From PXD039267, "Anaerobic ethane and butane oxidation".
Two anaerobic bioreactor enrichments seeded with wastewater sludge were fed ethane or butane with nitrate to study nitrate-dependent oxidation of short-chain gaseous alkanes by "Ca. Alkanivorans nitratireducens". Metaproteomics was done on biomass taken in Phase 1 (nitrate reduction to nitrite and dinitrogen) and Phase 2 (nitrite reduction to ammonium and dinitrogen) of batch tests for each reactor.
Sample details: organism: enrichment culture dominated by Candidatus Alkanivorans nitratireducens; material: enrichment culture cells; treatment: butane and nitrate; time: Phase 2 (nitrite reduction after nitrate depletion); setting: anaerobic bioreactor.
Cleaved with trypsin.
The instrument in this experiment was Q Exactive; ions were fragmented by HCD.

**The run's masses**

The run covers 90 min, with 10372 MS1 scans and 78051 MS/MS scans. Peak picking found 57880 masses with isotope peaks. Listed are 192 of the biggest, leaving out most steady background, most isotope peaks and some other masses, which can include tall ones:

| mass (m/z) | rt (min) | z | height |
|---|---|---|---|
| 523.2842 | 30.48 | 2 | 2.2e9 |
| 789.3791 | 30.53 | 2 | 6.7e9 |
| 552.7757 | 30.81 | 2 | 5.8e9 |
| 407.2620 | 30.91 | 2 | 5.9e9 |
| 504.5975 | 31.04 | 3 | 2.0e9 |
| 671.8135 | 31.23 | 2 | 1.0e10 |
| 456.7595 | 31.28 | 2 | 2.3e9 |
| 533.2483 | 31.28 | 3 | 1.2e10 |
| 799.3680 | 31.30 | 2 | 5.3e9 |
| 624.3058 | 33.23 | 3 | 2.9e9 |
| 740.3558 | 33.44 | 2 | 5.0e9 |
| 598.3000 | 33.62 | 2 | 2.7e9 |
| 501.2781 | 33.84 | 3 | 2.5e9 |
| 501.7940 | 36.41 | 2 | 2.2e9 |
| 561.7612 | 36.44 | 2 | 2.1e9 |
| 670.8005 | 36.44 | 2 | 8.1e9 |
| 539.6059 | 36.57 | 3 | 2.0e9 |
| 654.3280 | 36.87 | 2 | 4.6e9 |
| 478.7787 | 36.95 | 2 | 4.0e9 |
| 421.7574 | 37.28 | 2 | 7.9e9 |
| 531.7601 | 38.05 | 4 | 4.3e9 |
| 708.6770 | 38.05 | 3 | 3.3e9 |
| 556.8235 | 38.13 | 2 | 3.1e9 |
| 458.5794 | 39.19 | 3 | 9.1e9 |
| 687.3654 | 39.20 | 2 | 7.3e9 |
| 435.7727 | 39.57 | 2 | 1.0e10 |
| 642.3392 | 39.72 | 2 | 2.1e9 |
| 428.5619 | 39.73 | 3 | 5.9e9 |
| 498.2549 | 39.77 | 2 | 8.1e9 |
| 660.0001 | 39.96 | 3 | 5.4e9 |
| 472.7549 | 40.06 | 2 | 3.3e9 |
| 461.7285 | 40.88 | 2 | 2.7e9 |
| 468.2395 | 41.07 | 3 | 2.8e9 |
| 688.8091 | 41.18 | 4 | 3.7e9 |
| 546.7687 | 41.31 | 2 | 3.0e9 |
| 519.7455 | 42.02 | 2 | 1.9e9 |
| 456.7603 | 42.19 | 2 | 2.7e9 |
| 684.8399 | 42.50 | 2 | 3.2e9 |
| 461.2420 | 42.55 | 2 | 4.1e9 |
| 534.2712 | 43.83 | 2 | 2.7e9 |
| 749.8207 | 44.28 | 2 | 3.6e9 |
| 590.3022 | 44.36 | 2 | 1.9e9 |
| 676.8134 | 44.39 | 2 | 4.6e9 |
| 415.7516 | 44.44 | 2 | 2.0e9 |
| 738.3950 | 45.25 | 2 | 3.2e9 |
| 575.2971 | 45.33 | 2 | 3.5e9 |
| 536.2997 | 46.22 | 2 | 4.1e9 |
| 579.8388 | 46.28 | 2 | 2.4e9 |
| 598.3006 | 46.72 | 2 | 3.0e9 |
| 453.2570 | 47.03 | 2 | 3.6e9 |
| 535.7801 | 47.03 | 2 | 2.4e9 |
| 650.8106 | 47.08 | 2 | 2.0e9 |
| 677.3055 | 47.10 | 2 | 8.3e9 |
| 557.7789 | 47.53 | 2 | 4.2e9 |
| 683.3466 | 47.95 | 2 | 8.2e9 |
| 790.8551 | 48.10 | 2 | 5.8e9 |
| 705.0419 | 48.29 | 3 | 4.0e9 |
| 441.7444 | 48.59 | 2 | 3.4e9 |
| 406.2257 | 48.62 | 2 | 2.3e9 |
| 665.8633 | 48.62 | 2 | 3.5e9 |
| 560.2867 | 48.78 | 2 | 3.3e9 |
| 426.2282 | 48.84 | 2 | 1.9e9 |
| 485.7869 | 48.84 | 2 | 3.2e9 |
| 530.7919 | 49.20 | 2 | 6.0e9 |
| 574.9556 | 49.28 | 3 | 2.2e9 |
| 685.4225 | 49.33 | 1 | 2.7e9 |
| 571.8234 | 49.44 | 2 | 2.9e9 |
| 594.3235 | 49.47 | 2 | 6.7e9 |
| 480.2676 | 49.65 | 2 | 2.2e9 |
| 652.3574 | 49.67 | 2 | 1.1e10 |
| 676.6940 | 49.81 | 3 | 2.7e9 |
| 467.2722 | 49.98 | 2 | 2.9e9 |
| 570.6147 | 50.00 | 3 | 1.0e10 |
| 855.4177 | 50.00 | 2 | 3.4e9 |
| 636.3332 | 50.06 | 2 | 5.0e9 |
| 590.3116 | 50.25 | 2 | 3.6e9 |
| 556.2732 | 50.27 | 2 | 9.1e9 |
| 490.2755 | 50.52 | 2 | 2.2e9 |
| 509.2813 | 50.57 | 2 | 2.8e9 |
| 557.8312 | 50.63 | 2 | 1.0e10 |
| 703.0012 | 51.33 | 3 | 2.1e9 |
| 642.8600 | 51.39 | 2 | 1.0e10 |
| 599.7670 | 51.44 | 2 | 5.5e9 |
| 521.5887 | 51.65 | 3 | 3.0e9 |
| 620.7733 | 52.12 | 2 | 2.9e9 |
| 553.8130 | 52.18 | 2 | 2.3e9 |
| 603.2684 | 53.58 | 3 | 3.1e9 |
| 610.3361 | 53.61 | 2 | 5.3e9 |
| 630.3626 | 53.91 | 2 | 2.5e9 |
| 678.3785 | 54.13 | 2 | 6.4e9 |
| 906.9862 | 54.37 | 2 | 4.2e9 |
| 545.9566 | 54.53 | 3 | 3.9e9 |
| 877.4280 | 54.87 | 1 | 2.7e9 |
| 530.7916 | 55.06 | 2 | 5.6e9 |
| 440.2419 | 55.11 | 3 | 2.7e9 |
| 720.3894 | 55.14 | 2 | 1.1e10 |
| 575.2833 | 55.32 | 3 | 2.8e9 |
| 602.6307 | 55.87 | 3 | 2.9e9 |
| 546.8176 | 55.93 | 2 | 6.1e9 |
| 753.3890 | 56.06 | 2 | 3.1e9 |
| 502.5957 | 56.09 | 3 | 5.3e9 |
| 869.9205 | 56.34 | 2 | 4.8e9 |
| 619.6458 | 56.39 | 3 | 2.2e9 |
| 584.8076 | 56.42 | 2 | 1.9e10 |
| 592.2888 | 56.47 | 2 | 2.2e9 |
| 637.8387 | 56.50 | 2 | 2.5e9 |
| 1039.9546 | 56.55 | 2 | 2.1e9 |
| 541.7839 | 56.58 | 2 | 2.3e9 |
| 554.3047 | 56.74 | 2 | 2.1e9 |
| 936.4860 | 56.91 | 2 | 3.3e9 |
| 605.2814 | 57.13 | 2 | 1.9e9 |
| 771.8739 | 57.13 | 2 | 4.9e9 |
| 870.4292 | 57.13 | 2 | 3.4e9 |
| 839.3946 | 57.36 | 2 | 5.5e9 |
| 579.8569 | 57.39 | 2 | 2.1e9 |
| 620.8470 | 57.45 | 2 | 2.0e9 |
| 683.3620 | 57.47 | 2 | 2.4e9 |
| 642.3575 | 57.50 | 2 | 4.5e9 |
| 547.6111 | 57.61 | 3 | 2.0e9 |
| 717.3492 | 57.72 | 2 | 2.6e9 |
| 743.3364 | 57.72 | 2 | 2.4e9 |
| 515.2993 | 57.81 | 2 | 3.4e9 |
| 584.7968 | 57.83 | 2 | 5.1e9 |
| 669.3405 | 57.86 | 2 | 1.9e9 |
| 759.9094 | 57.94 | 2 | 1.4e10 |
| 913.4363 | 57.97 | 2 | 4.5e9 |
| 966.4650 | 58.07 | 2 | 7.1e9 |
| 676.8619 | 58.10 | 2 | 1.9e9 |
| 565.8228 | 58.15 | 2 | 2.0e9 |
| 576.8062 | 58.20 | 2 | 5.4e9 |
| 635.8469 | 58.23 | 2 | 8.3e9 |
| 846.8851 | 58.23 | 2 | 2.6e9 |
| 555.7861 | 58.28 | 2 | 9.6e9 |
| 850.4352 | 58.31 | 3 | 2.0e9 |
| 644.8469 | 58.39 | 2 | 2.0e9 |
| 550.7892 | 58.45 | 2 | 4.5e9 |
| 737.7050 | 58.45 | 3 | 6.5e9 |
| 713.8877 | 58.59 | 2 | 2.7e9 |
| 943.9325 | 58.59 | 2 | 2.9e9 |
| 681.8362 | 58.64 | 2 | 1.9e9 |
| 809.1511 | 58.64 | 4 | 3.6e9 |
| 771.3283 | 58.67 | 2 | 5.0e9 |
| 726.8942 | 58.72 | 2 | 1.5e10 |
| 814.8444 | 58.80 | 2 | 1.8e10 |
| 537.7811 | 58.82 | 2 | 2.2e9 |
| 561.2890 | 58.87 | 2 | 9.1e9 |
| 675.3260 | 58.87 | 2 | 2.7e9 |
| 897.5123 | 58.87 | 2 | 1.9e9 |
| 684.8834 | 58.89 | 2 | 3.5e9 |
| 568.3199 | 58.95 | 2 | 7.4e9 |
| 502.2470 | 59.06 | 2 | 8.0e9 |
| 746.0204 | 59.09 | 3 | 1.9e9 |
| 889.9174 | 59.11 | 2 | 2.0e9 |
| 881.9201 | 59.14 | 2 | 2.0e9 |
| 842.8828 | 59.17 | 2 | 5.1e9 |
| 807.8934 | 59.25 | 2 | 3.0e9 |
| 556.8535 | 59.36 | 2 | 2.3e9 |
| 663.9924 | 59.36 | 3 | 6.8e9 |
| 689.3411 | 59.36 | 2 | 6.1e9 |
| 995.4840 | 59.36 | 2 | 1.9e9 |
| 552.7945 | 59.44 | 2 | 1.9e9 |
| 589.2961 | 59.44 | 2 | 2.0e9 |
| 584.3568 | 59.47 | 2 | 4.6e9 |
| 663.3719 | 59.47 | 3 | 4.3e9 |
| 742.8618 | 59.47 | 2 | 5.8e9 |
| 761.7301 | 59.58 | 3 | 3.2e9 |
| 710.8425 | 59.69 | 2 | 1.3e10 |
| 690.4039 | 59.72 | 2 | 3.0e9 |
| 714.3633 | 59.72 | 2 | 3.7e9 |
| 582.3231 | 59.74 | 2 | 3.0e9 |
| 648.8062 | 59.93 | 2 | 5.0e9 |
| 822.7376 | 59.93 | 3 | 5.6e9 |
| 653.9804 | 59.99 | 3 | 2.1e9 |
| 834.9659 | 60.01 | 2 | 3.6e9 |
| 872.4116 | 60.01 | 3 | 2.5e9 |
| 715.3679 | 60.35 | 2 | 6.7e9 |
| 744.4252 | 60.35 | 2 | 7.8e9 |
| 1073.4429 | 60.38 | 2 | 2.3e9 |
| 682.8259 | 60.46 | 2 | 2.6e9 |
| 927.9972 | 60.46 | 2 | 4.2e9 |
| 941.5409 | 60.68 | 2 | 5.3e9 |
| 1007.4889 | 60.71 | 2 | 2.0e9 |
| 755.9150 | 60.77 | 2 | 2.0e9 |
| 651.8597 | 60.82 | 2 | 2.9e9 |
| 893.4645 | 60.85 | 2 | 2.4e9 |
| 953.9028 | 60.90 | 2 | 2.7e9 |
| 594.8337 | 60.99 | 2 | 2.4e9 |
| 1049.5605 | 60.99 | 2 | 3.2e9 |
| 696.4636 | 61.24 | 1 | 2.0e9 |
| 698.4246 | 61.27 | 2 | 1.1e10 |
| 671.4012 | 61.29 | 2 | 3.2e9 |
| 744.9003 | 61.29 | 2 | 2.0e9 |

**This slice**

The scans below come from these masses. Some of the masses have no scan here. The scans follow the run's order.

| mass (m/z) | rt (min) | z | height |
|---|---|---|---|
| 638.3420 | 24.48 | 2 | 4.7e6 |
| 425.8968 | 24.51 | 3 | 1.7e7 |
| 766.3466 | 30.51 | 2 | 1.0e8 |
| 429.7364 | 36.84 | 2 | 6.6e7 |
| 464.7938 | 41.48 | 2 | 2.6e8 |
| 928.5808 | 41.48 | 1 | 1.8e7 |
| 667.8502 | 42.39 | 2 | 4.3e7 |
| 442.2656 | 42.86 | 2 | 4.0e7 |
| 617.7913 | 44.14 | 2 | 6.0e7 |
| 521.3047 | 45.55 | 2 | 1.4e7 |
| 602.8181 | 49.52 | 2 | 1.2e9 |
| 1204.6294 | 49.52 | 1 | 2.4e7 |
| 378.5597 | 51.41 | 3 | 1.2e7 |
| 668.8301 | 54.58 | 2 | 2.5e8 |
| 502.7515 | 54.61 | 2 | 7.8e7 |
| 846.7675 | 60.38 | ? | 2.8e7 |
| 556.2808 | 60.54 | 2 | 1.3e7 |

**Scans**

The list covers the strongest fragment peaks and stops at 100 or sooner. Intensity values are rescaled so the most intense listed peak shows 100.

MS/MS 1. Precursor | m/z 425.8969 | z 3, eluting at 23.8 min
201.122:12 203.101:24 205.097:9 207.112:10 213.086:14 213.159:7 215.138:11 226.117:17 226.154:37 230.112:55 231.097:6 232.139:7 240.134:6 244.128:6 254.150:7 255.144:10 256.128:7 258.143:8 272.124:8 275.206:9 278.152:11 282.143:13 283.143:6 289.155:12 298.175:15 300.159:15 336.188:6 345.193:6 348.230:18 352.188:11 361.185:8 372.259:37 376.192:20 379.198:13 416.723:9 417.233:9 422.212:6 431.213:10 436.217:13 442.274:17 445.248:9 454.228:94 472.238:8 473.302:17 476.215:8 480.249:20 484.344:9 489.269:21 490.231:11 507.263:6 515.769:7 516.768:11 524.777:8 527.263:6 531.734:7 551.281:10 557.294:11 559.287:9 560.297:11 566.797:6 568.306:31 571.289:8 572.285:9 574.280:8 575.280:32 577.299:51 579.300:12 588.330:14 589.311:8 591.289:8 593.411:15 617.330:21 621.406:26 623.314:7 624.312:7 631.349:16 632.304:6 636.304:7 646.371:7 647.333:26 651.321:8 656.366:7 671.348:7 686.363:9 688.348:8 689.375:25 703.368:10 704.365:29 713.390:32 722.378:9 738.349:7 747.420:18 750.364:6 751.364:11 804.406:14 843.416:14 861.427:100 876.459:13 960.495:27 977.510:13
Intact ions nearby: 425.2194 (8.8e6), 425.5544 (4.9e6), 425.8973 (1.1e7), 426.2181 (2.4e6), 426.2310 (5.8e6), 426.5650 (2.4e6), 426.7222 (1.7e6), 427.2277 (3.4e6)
Hits:
1. VGAATETELKEK (prob. 0.90)
Assignments: y5 646.371, y6 747.420, y7 876.459, y8 977.510, y9^2+ 524.777, y10^2+ 560.297, y2-18 258.143, y8-17 960.495, y8-18^2+ 480.249, y9-18^2+ 515.769

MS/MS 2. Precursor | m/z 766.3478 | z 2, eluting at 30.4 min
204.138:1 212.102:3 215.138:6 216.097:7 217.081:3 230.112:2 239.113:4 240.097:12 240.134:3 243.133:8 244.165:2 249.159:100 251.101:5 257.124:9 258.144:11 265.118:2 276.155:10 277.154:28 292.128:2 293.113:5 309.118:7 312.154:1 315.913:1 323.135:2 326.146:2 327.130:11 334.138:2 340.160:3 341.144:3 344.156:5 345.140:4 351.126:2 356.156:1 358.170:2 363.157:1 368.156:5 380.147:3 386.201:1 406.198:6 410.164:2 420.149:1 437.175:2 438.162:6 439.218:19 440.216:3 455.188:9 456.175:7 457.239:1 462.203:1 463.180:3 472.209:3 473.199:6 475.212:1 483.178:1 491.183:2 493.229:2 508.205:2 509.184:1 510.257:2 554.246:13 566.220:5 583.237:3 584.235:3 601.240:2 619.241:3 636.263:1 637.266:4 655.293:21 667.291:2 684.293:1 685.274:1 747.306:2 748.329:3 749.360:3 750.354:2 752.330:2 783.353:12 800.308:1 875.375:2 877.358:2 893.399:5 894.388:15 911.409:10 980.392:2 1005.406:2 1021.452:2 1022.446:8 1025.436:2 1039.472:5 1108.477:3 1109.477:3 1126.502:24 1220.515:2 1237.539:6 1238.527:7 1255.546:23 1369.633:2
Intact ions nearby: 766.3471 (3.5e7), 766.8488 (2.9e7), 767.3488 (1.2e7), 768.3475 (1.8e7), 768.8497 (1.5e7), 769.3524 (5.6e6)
Hits:
1. YLESQQQTDYEK (prob. 0.99)
Assignments: y2 276.155, y3 439.218, y4 554.246, y5 655.293, y6 783.353, y7 911.409, y8 1039.472, y9 1126.502, y10 1255.546, b2 277.154, b3 406.198, b4 493.229, y2-18 258.144, y7-18 893.399, y7-17 894.388, y8-18 1021.452, y8-17 1022.446, y9-17 1109.477, y10-18 1237.539, b10-18 1238.527, a2 249.159, int QT-18 212.102, int LE-28 215.138, int SQ 216.097, int ES 217.081, int QT 230.112, int LE 243.133, int QQ 257.124, int YE-28 265.118, int YE 293.113, int SQQ-18 326.146, int ESQ-18 327.130, int QQT-18 340.160, int SQQ 344.156, int ESQ 345.140, int QQT 358.170, int TDY 380.147, int ESQQ 473.199, int QTDY 508.205, int TDYE 509.184

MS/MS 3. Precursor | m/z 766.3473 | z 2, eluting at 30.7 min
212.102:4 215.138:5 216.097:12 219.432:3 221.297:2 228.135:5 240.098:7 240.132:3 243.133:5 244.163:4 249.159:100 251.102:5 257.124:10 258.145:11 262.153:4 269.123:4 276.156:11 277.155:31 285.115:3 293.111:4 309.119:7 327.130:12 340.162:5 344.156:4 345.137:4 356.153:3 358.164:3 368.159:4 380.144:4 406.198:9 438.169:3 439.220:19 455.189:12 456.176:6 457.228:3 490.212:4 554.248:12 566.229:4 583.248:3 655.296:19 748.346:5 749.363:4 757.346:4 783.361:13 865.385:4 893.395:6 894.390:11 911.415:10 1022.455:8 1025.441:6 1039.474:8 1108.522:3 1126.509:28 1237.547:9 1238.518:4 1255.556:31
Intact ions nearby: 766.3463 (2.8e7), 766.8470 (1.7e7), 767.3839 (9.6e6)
Same precursor as scan 2 and at about the same time. Recurring here: that scan's y3, y4, y5, y6, y7, y8, y9 and y10.
Hits:
1. YLESQQQTDYEK (prob. 0.99)
Assignments: y2 276.156, y3 439.220, y4 554.248, y5 655.296, y6 783.361, y7 911.415, y8 1039.474, y9 1126.509, y10 1255.556, b2 277.155, b3 406.198, y2-18 258.145, y7-18 893.395, y7-17 894.390, y8-17 1022.455, y10-18 1237.547, a2 249.159, p-18^2+ 757.346, int LE-28 215.138, int SQ 216.097, int LE 243.133, int QQ 257.124, int SQQ 344.156, int TDY 380.144

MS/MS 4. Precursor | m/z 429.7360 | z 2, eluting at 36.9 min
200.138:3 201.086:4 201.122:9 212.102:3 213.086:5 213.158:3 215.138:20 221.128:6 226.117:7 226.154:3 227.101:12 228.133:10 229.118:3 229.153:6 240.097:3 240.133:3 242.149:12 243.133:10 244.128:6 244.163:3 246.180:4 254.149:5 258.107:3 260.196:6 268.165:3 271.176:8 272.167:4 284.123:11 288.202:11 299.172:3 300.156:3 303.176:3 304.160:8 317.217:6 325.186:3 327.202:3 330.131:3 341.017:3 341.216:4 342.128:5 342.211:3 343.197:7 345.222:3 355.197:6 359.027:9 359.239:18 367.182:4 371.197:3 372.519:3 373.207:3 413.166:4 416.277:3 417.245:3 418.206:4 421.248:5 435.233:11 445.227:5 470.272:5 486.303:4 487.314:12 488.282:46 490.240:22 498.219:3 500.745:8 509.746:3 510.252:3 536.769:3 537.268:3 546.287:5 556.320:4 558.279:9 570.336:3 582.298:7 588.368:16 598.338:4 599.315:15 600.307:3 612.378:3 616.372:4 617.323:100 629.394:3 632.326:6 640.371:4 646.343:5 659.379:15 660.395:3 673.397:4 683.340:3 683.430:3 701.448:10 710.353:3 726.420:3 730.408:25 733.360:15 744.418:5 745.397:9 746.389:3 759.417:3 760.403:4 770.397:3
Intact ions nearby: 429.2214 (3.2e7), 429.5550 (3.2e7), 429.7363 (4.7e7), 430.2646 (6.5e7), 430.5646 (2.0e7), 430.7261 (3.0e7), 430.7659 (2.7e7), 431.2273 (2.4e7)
Hits:
1. QLEEALR (prob. 0.85)
2. other (prob. 0.15)
Assignments: y2 288.202, y3 359.239, y4 488.282, y5 617.323, y6 730.408, b2 242.149, y2-17 271.176, y3-17 342.211, y4-18 470.272, y5-18 599.315, a3 343.197, int EEA 330.131

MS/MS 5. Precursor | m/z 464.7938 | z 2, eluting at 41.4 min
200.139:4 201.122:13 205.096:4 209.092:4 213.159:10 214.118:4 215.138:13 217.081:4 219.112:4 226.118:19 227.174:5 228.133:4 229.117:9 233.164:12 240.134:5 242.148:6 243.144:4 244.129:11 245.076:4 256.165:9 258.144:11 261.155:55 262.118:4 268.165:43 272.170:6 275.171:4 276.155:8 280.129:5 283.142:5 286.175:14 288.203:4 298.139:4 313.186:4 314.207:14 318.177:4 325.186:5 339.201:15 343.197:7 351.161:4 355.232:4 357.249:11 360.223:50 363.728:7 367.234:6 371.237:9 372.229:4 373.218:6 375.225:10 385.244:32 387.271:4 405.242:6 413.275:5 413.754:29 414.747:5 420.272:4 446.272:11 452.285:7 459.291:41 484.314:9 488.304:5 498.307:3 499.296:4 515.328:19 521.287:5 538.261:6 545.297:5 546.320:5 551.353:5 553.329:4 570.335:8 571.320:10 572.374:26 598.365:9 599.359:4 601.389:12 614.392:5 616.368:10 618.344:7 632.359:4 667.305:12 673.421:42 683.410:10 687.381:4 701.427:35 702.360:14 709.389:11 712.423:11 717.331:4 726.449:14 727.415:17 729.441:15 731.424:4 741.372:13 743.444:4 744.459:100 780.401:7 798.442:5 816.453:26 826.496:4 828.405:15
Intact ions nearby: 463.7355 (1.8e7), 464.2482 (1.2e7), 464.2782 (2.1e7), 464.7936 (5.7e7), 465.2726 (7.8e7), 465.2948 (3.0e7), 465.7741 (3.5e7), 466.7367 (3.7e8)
Hits:
1. ALATLVVNK (prob. 0.99)
Assignments: y2 261.155, y3 360.223, y4 459.291, y5 572.374, y6 673.421, y7 744.459, b3 256.165, y2-18 243.144, y2-17 244.129, y3-17 343.197, y7-18 726.449, y7-18^2+ 363.728, y8-18^2+ 420.272, b4-18 339.201, b5-18 452.285, b6-18 551.353, int LAT-18 268.165, int LAT 286.175, int VVN 313.186, int TLV 314.207, int ATLV 385.244, int TLVV 413.275

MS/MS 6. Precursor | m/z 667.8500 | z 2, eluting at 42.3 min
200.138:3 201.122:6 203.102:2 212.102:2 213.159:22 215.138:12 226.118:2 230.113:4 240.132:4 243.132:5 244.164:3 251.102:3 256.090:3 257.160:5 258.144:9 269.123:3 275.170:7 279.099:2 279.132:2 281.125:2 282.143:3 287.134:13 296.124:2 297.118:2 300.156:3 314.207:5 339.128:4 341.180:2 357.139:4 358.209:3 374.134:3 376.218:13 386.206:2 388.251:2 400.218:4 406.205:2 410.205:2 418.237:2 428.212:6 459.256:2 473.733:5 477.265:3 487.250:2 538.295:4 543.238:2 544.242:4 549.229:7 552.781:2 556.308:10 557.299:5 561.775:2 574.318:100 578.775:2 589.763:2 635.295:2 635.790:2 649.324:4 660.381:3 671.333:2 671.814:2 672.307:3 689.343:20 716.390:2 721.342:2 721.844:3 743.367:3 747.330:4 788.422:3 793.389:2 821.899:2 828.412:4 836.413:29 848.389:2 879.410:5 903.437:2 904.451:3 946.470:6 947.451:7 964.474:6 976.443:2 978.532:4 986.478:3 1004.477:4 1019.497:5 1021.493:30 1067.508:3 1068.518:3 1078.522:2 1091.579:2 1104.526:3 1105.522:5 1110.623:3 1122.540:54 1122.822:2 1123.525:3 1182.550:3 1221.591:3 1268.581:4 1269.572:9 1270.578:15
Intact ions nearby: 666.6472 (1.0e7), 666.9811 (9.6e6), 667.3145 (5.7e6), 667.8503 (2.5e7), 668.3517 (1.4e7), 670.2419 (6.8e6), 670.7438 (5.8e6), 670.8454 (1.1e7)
Hits:
1. LVTGQFDPTTQK (prob. 0.99)
Assignments: y2 275.170, y3 376.218, y4 477.265, y5 574.318, y6 689.343, y7 836.413, y8 964.474, y9 1021.493, y10 1122.540, y10^2+ 561.775, b2 213.159, b3 314.207, y2-18 257.160, y2-17 258.144, y3-18 358.209, y4-18 459.256, y5-18 556.308, y6-18 671.333, y8-18 946.470, y8-17 947.451, y8-18^2+ 473.733, y9-17 1004.477, y10-18 1104.526, y10-17 1105.522, b7-18 743.367, int VT 201.122, int TT 203.102, int TQ-18 212.102, int TQ 230.113, int TGQ-18 269.123, int PTT-18 282.143, int TGQ 287.134, int PTT 300.156, int PTTQ 428.212

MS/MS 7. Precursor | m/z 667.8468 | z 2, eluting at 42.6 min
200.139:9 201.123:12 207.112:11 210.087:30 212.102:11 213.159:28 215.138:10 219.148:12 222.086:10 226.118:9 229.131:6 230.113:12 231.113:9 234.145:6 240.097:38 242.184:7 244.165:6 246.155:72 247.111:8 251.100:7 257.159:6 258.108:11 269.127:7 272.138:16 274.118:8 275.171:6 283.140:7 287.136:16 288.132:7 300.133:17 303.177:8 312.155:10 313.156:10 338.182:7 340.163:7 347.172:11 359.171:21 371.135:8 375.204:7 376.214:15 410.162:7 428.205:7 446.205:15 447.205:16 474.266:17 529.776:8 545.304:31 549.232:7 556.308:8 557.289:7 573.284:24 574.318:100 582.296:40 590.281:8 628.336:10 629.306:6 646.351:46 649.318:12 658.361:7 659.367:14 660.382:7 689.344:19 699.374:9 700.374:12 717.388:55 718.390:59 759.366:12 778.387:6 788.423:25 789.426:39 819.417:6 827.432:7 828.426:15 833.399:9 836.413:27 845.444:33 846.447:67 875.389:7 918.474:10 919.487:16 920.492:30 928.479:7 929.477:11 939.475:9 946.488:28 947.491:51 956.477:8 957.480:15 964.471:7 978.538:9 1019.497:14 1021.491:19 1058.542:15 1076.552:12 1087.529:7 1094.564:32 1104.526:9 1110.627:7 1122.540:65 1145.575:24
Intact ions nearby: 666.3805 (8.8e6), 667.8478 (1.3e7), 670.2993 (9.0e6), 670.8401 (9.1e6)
Same precursor as scan 6 and at about the same time. Recurring here: scan 6's y2, y3, y5, y6, y7, y8, y9 and y10.
Hits:
1. LVTGQFDPTTQK (prob. 0.99)
Assignments: y2 275.171, y3 376.214, y5 574.318, y6 689.344, y7 836.413, y8 964.471, y9 1021.491, y10 1122.540, b2 213.159, b6 646.351, y2-18 257.159, y5-18 556.308, y5-17 557.289, y10-18 1104.526, int TGQ 287.136

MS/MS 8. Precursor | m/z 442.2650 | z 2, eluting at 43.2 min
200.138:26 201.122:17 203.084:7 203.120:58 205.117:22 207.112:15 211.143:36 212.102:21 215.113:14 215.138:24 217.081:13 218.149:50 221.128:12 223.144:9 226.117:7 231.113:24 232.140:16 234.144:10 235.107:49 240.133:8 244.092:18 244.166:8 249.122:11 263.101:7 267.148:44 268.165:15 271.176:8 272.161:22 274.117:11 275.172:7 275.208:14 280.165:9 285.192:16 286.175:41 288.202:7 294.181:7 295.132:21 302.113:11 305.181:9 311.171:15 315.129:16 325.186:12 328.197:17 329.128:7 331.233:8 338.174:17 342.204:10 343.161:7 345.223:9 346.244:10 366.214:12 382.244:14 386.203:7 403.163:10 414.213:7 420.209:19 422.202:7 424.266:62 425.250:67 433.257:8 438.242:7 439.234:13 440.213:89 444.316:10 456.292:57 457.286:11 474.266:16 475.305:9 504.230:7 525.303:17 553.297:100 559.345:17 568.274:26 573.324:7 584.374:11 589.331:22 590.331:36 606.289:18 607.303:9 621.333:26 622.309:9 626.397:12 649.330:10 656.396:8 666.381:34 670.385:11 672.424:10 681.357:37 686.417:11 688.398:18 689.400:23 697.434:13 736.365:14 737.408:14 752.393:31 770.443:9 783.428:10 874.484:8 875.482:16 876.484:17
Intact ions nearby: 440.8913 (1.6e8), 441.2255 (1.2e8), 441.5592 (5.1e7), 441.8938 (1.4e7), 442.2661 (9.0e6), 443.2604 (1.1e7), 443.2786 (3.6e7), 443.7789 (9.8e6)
Hits:
1. VQDPLALK (prob. 0.30)
2. VQDPLLAK (prob. 0.25)
3. other (prob. 0.45)
The order of two neighbouring residues is in doubt.
Assignments under the best match: y3 331.233, y4 444.316, y6 656.396, b3 343.161, b4 440.213, b5 553.297, b4-18 422.202, b6-17 607.303, a2 200.138, a5 525.303, p-18^2+ 433.257

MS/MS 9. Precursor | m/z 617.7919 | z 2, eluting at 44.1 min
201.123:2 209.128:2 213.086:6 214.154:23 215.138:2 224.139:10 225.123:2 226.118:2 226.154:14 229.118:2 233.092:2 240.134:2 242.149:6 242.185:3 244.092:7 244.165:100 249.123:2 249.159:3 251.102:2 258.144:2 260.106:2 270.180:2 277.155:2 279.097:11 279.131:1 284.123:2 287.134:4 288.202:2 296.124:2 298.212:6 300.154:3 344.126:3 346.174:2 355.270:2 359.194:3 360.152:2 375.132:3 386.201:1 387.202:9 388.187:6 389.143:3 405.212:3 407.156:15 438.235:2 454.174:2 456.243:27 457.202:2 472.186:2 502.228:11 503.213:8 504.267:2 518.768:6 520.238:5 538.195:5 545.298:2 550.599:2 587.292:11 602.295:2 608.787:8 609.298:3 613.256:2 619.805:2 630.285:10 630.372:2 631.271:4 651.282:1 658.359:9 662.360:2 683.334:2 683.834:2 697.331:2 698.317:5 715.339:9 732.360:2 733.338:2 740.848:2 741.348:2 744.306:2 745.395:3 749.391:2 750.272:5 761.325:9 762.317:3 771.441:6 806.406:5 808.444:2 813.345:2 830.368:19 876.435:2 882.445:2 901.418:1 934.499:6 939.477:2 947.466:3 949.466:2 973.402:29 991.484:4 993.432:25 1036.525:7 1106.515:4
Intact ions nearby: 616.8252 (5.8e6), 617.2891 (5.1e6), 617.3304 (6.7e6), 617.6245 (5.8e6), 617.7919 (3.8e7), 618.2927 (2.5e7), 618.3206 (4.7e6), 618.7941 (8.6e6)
Hits:
1. QLYDQMPDPK (prob. 0.99)
Assignments: y2 244.165, y3 359.194, y4 456.243, y6 715.339, y7 830.368, y8 993.432, y9 1106.515, b2 242.149, b3 405.212, b4 520.238, y2-18 226.154, y4-18 438.235, y6-18 697.331, y6-17 698.317, y7-17 813.345, b2-18 224.139, b2-17 225.123, b3-18 387.202, b3-17 388.187, b4-18 502.228, b4-17 503.213, b5-18 630.285, b5-17 631.271, b6-18 761.325, b6-17 762.317, b8-18 973.402, a2 214.154, p-18^2+ 608.787, int PD 213.086, int DQ 244.092, int LY-28 249.159, int YD-28 251.102, int QM 260.106, int LY 277.155, int YD 279.097, int MPD 344.126, int DQM 375.132, int YDQ 407.156, int DQMP 472.186, int YDQM 538.195

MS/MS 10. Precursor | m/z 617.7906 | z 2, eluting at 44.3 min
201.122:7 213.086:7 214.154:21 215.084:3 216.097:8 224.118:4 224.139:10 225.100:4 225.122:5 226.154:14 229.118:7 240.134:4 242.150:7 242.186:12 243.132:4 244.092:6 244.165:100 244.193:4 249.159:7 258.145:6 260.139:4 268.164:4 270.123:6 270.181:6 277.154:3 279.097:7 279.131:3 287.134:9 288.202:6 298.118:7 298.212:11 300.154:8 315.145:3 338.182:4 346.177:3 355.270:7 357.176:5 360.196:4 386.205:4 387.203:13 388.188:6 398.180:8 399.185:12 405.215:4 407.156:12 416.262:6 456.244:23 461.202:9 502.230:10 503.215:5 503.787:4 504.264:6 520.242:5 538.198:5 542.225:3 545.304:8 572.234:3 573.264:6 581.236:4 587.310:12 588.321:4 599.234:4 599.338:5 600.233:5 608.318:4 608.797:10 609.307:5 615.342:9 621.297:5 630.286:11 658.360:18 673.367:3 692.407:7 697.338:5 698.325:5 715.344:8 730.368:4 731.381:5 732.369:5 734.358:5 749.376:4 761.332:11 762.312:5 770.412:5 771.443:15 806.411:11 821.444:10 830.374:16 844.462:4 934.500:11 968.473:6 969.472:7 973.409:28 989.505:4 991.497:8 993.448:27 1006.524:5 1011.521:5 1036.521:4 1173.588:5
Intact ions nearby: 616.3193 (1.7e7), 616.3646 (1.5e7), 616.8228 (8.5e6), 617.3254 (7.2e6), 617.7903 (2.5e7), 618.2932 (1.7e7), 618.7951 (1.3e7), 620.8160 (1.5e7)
Same precursor as scan 9 and at about the same time. Recurring here: scan 9's b2, b3, b4, y2, y4, y6, y7 and y8.
Hits:
1. QLYDQMPDPK (prob. 0.99)
Assignments: y2 244.165, y4 456.244, y6 715.344, y7 830.374, y8 993.448, b2 242.150, b3 405.215, b4 520.242, y2-18 226.154, y6-18 697.338, y6-17 698.325, b2-18 224.139, b2-17 225.122, b3-18 387.203, b3-17 388.188, b4-18 502.230, b4-17 503.215, b5-18 630.286, b6-18 761.332, b6-17 762.312, b8-18 973.409, a2 214.154, p-18^2+ 608.797, int PD 213.086, int DQ-28 216.097, int DQ 244.092, int LY-28 249.159, int LY 277.154, int YD 279.097, int YDQ 407.156, int YDQM 538.198

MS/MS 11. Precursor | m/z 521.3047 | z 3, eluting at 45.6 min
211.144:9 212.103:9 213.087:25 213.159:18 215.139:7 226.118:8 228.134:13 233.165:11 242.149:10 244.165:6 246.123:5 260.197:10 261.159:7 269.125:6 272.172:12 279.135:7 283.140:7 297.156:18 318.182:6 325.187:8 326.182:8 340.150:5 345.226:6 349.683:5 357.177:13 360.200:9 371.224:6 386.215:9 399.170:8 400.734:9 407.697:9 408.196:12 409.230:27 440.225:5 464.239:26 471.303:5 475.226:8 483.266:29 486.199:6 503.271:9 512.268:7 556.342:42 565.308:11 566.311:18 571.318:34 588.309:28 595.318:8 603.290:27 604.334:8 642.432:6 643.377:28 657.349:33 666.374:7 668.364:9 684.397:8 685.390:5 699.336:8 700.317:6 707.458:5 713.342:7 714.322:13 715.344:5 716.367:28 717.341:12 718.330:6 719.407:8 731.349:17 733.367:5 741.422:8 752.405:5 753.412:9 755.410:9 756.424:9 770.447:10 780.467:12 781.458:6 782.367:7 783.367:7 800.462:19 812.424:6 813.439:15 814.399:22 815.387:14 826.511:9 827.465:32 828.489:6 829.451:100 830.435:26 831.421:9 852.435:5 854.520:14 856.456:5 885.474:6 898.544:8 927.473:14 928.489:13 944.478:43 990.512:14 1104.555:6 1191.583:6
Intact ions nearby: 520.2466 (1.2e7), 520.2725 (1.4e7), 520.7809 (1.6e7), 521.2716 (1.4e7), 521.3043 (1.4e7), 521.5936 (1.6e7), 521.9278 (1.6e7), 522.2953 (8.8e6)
Hits: no reliable match

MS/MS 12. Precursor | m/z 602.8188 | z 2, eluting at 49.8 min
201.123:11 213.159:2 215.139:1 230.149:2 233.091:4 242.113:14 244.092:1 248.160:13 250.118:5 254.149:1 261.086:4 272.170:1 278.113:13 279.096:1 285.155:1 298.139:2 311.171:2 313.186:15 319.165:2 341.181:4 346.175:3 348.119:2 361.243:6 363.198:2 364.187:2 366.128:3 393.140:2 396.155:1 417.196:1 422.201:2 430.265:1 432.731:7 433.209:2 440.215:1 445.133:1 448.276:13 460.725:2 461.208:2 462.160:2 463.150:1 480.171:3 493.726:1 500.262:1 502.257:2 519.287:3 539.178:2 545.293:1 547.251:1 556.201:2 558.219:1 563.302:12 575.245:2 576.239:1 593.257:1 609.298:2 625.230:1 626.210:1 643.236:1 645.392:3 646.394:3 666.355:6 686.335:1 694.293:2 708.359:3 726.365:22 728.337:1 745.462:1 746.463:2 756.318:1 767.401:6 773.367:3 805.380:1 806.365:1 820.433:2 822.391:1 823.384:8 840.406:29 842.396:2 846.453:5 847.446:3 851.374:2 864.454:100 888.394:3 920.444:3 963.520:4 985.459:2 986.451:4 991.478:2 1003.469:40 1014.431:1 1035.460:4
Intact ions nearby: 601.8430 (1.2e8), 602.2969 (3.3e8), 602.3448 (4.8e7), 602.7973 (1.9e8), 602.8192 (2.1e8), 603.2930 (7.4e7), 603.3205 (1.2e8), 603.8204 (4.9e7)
Hits:
1. SGPVPTFGVSTR (prob. 0.99)
Assignments: y3 363.198, y5 519.287, y6 666.355, y7 767.401, y8 864.454, y8^2+ 432.731, y9 963.520, b3 242.113, b4 341.181, y5-17 502.257, a4 313.186, int GPV 254.149, int PTF 346.175

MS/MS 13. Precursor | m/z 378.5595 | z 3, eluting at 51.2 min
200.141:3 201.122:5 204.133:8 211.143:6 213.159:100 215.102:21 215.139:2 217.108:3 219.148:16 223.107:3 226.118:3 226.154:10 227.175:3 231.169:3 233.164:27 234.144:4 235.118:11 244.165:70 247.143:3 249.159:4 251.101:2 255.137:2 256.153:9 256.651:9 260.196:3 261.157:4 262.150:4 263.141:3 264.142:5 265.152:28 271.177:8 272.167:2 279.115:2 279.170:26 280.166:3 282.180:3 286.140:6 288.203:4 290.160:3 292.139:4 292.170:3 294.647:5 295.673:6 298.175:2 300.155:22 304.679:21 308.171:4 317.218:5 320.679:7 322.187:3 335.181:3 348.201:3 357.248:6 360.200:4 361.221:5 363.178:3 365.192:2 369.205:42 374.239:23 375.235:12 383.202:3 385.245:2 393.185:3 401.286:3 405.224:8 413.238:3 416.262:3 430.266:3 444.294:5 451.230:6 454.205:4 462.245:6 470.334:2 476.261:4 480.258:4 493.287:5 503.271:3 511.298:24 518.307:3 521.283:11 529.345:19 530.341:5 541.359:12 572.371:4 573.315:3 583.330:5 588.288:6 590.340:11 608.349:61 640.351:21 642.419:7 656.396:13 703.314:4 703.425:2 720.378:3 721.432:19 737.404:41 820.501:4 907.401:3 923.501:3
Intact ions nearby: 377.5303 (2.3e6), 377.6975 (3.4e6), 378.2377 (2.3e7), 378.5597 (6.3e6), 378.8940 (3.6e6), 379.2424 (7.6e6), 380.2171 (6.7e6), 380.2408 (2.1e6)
Hits:
1. DVVVLPHGLGK (prob. 0.99)
Assignments: y2 204.133, y3 317.218, y4 374.239, y5 511.298, y5^2+ 256.153, y6 608.349, y6^2+ 304.679, y7 721.432, y7^2+ 361.221, y8 820.501, b2 215.102, b4 413.238, a4 385.245, int PHG 292.139, int HGL 308.171, int LPH 348.201, int HGLG 365.192, int LPHG 405.224, int PHGLG 462.245

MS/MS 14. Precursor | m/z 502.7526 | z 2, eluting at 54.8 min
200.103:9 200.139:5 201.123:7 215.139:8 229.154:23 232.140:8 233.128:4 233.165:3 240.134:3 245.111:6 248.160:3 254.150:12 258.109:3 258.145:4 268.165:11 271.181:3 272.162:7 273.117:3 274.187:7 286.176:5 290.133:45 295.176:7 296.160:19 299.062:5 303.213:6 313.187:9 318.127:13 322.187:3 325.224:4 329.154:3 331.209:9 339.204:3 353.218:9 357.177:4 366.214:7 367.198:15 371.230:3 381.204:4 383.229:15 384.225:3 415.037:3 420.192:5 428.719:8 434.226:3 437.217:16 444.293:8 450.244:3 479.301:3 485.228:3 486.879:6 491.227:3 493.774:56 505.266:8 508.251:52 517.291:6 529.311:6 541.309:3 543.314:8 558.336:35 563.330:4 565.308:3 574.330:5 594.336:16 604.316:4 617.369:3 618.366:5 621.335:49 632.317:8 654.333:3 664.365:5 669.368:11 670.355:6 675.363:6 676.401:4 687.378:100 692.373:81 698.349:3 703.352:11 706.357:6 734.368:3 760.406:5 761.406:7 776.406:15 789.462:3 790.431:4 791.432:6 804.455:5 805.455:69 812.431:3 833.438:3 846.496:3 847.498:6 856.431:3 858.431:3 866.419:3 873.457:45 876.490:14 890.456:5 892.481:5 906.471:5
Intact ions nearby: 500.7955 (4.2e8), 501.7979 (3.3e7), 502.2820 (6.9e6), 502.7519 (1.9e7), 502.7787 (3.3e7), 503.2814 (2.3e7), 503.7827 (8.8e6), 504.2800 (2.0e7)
Hits:
1. MWENLVGR (prob. 0.99)
Assignments: y2 232.140, y3 331.209, y4 444.293, y5 558.336, y6 687.378, y7 873.457, b2 318.127, y5-17 541.309, y6-18 669.368, y6-17 670.355, y7-17 856.431, y7-17^2+ 428.719, a2 290.133, int ENL 357.177, int NLVG 384.225

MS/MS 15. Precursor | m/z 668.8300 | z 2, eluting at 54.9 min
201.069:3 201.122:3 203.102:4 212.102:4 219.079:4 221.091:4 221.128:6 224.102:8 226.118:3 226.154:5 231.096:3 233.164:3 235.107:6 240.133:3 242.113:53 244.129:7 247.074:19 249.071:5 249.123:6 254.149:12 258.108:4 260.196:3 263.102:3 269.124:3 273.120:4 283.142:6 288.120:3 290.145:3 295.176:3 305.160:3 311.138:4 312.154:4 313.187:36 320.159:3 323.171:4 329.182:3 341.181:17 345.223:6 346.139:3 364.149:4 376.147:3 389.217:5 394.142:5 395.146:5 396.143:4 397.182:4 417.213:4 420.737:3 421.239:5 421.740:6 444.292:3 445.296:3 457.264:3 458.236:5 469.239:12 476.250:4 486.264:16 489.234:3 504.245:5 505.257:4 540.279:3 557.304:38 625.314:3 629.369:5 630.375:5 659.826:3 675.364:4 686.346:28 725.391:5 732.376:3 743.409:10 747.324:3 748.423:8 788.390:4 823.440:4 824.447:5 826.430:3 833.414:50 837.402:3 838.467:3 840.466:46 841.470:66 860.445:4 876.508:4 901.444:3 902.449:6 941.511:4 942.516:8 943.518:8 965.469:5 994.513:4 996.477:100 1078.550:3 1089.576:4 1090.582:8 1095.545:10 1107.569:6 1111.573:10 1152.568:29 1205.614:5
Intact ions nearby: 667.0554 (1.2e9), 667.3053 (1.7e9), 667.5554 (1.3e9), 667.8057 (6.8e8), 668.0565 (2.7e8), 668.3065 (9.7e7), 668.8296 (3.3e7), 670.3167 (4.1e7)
Hits:
1. SPGVYFEAPVDR (prob. 0.99)
Assignments: y2 290.145, y3 389.217, y4 486.264, y5 557.304, y6 686.346, y7 833.414, y7^2+ 417.213, y8 996.477, y9 1095.545, y10 1152.568, y11^2+ 625.314, b3 242.113, b4 341.181, b5 504.245, y2-17 273.120, y4-17 469.239, y5-17 540.279, b3-18 224.102, b4-18 323.171, a4 313.187, a5 476.250, p-18^2+ 659.826, int PGV 254.149, int YF-28 283.142, int YF 311.138, int PVD 312.154, int GVY 320.159

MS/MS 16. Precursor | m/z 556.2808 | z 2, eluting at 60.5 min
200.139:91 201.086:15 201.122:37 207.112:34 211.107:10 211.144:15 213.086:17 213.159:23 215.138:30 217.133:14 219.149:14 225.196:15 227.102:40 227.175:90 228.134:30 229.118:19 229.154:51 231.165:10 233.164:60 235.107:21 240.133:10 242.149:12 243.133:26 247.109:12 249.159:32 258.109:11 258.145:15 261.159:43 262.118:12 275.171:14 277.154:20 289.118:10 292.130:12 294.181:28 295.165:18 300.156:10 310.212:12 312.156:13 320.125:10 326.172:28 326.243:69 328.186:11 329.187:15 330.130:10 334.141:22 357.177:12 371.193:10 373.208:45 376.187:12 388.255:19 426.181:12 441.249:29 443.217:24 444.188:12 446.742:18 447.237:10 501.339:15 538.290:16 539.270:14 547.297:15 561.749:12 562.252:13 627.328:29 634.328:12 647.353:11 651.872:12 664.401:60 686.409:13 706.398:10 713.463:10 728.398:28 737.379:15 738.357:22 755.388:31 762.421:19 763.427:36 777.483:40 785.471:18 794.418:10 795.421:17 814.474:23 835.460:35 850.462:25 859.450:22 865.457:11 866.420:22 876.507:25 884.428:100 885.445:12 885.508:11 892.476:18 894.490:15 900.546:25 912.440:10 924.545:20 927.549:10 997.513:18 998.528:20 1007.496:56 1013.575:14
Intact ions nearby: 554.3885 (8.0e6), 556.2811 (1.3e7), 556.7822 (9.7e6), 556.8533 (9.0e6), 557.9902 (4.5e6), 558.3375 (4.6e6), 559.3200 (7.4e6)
Hits:
1. NLEQWFFK (prob. 0.99)
Assignments: y2 294.181, y3 441.249, y4 627.328, y5 755.388, y6 884.428, y7 997.513, b2 228.134, b3 357.177, y2-17 277.154, y5-17 738.357, y6-18 866.420, b2-17 211.107, a2 200.139, int LEQ 371.193, int EQW 444.188

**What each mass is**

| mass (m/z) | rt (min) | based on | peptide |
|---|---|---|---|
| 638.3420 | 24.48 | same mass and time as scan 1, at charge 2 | VGAATETELKEK |
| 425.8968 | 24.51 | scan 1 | VGAATETELKEK |
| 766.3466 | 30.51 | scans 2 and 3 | YLESQQQTDYEK |
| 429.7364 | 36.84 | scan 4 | QLEEALR |
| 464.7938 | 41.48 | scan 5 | ALATLVVNK |
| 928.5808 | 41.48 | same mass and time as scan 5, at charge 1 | ALATLVVNK |
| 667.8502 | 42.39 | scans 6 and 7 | LVTGQFDPTTQK |
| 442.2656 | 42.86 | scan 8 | VQDPLALK (only a guess) |
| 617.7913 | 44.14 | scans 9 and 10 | QLYDQMPDPK |
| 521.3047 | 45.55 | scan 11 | unknown |
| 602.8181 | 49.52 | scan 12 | SGPVPTFGVSTR |
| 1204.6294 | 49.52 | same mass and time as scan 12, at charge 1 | SGPVPTFGVSTR |
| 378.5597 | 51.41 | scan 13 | DVVVLPHGLGK |
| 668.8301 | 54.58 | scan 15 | SPGVYFEAPVDR |
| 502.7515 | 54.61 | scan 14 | MWENLVGR |
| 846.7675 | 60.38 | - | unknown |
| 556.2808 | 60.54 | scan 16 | NLEQWFFK |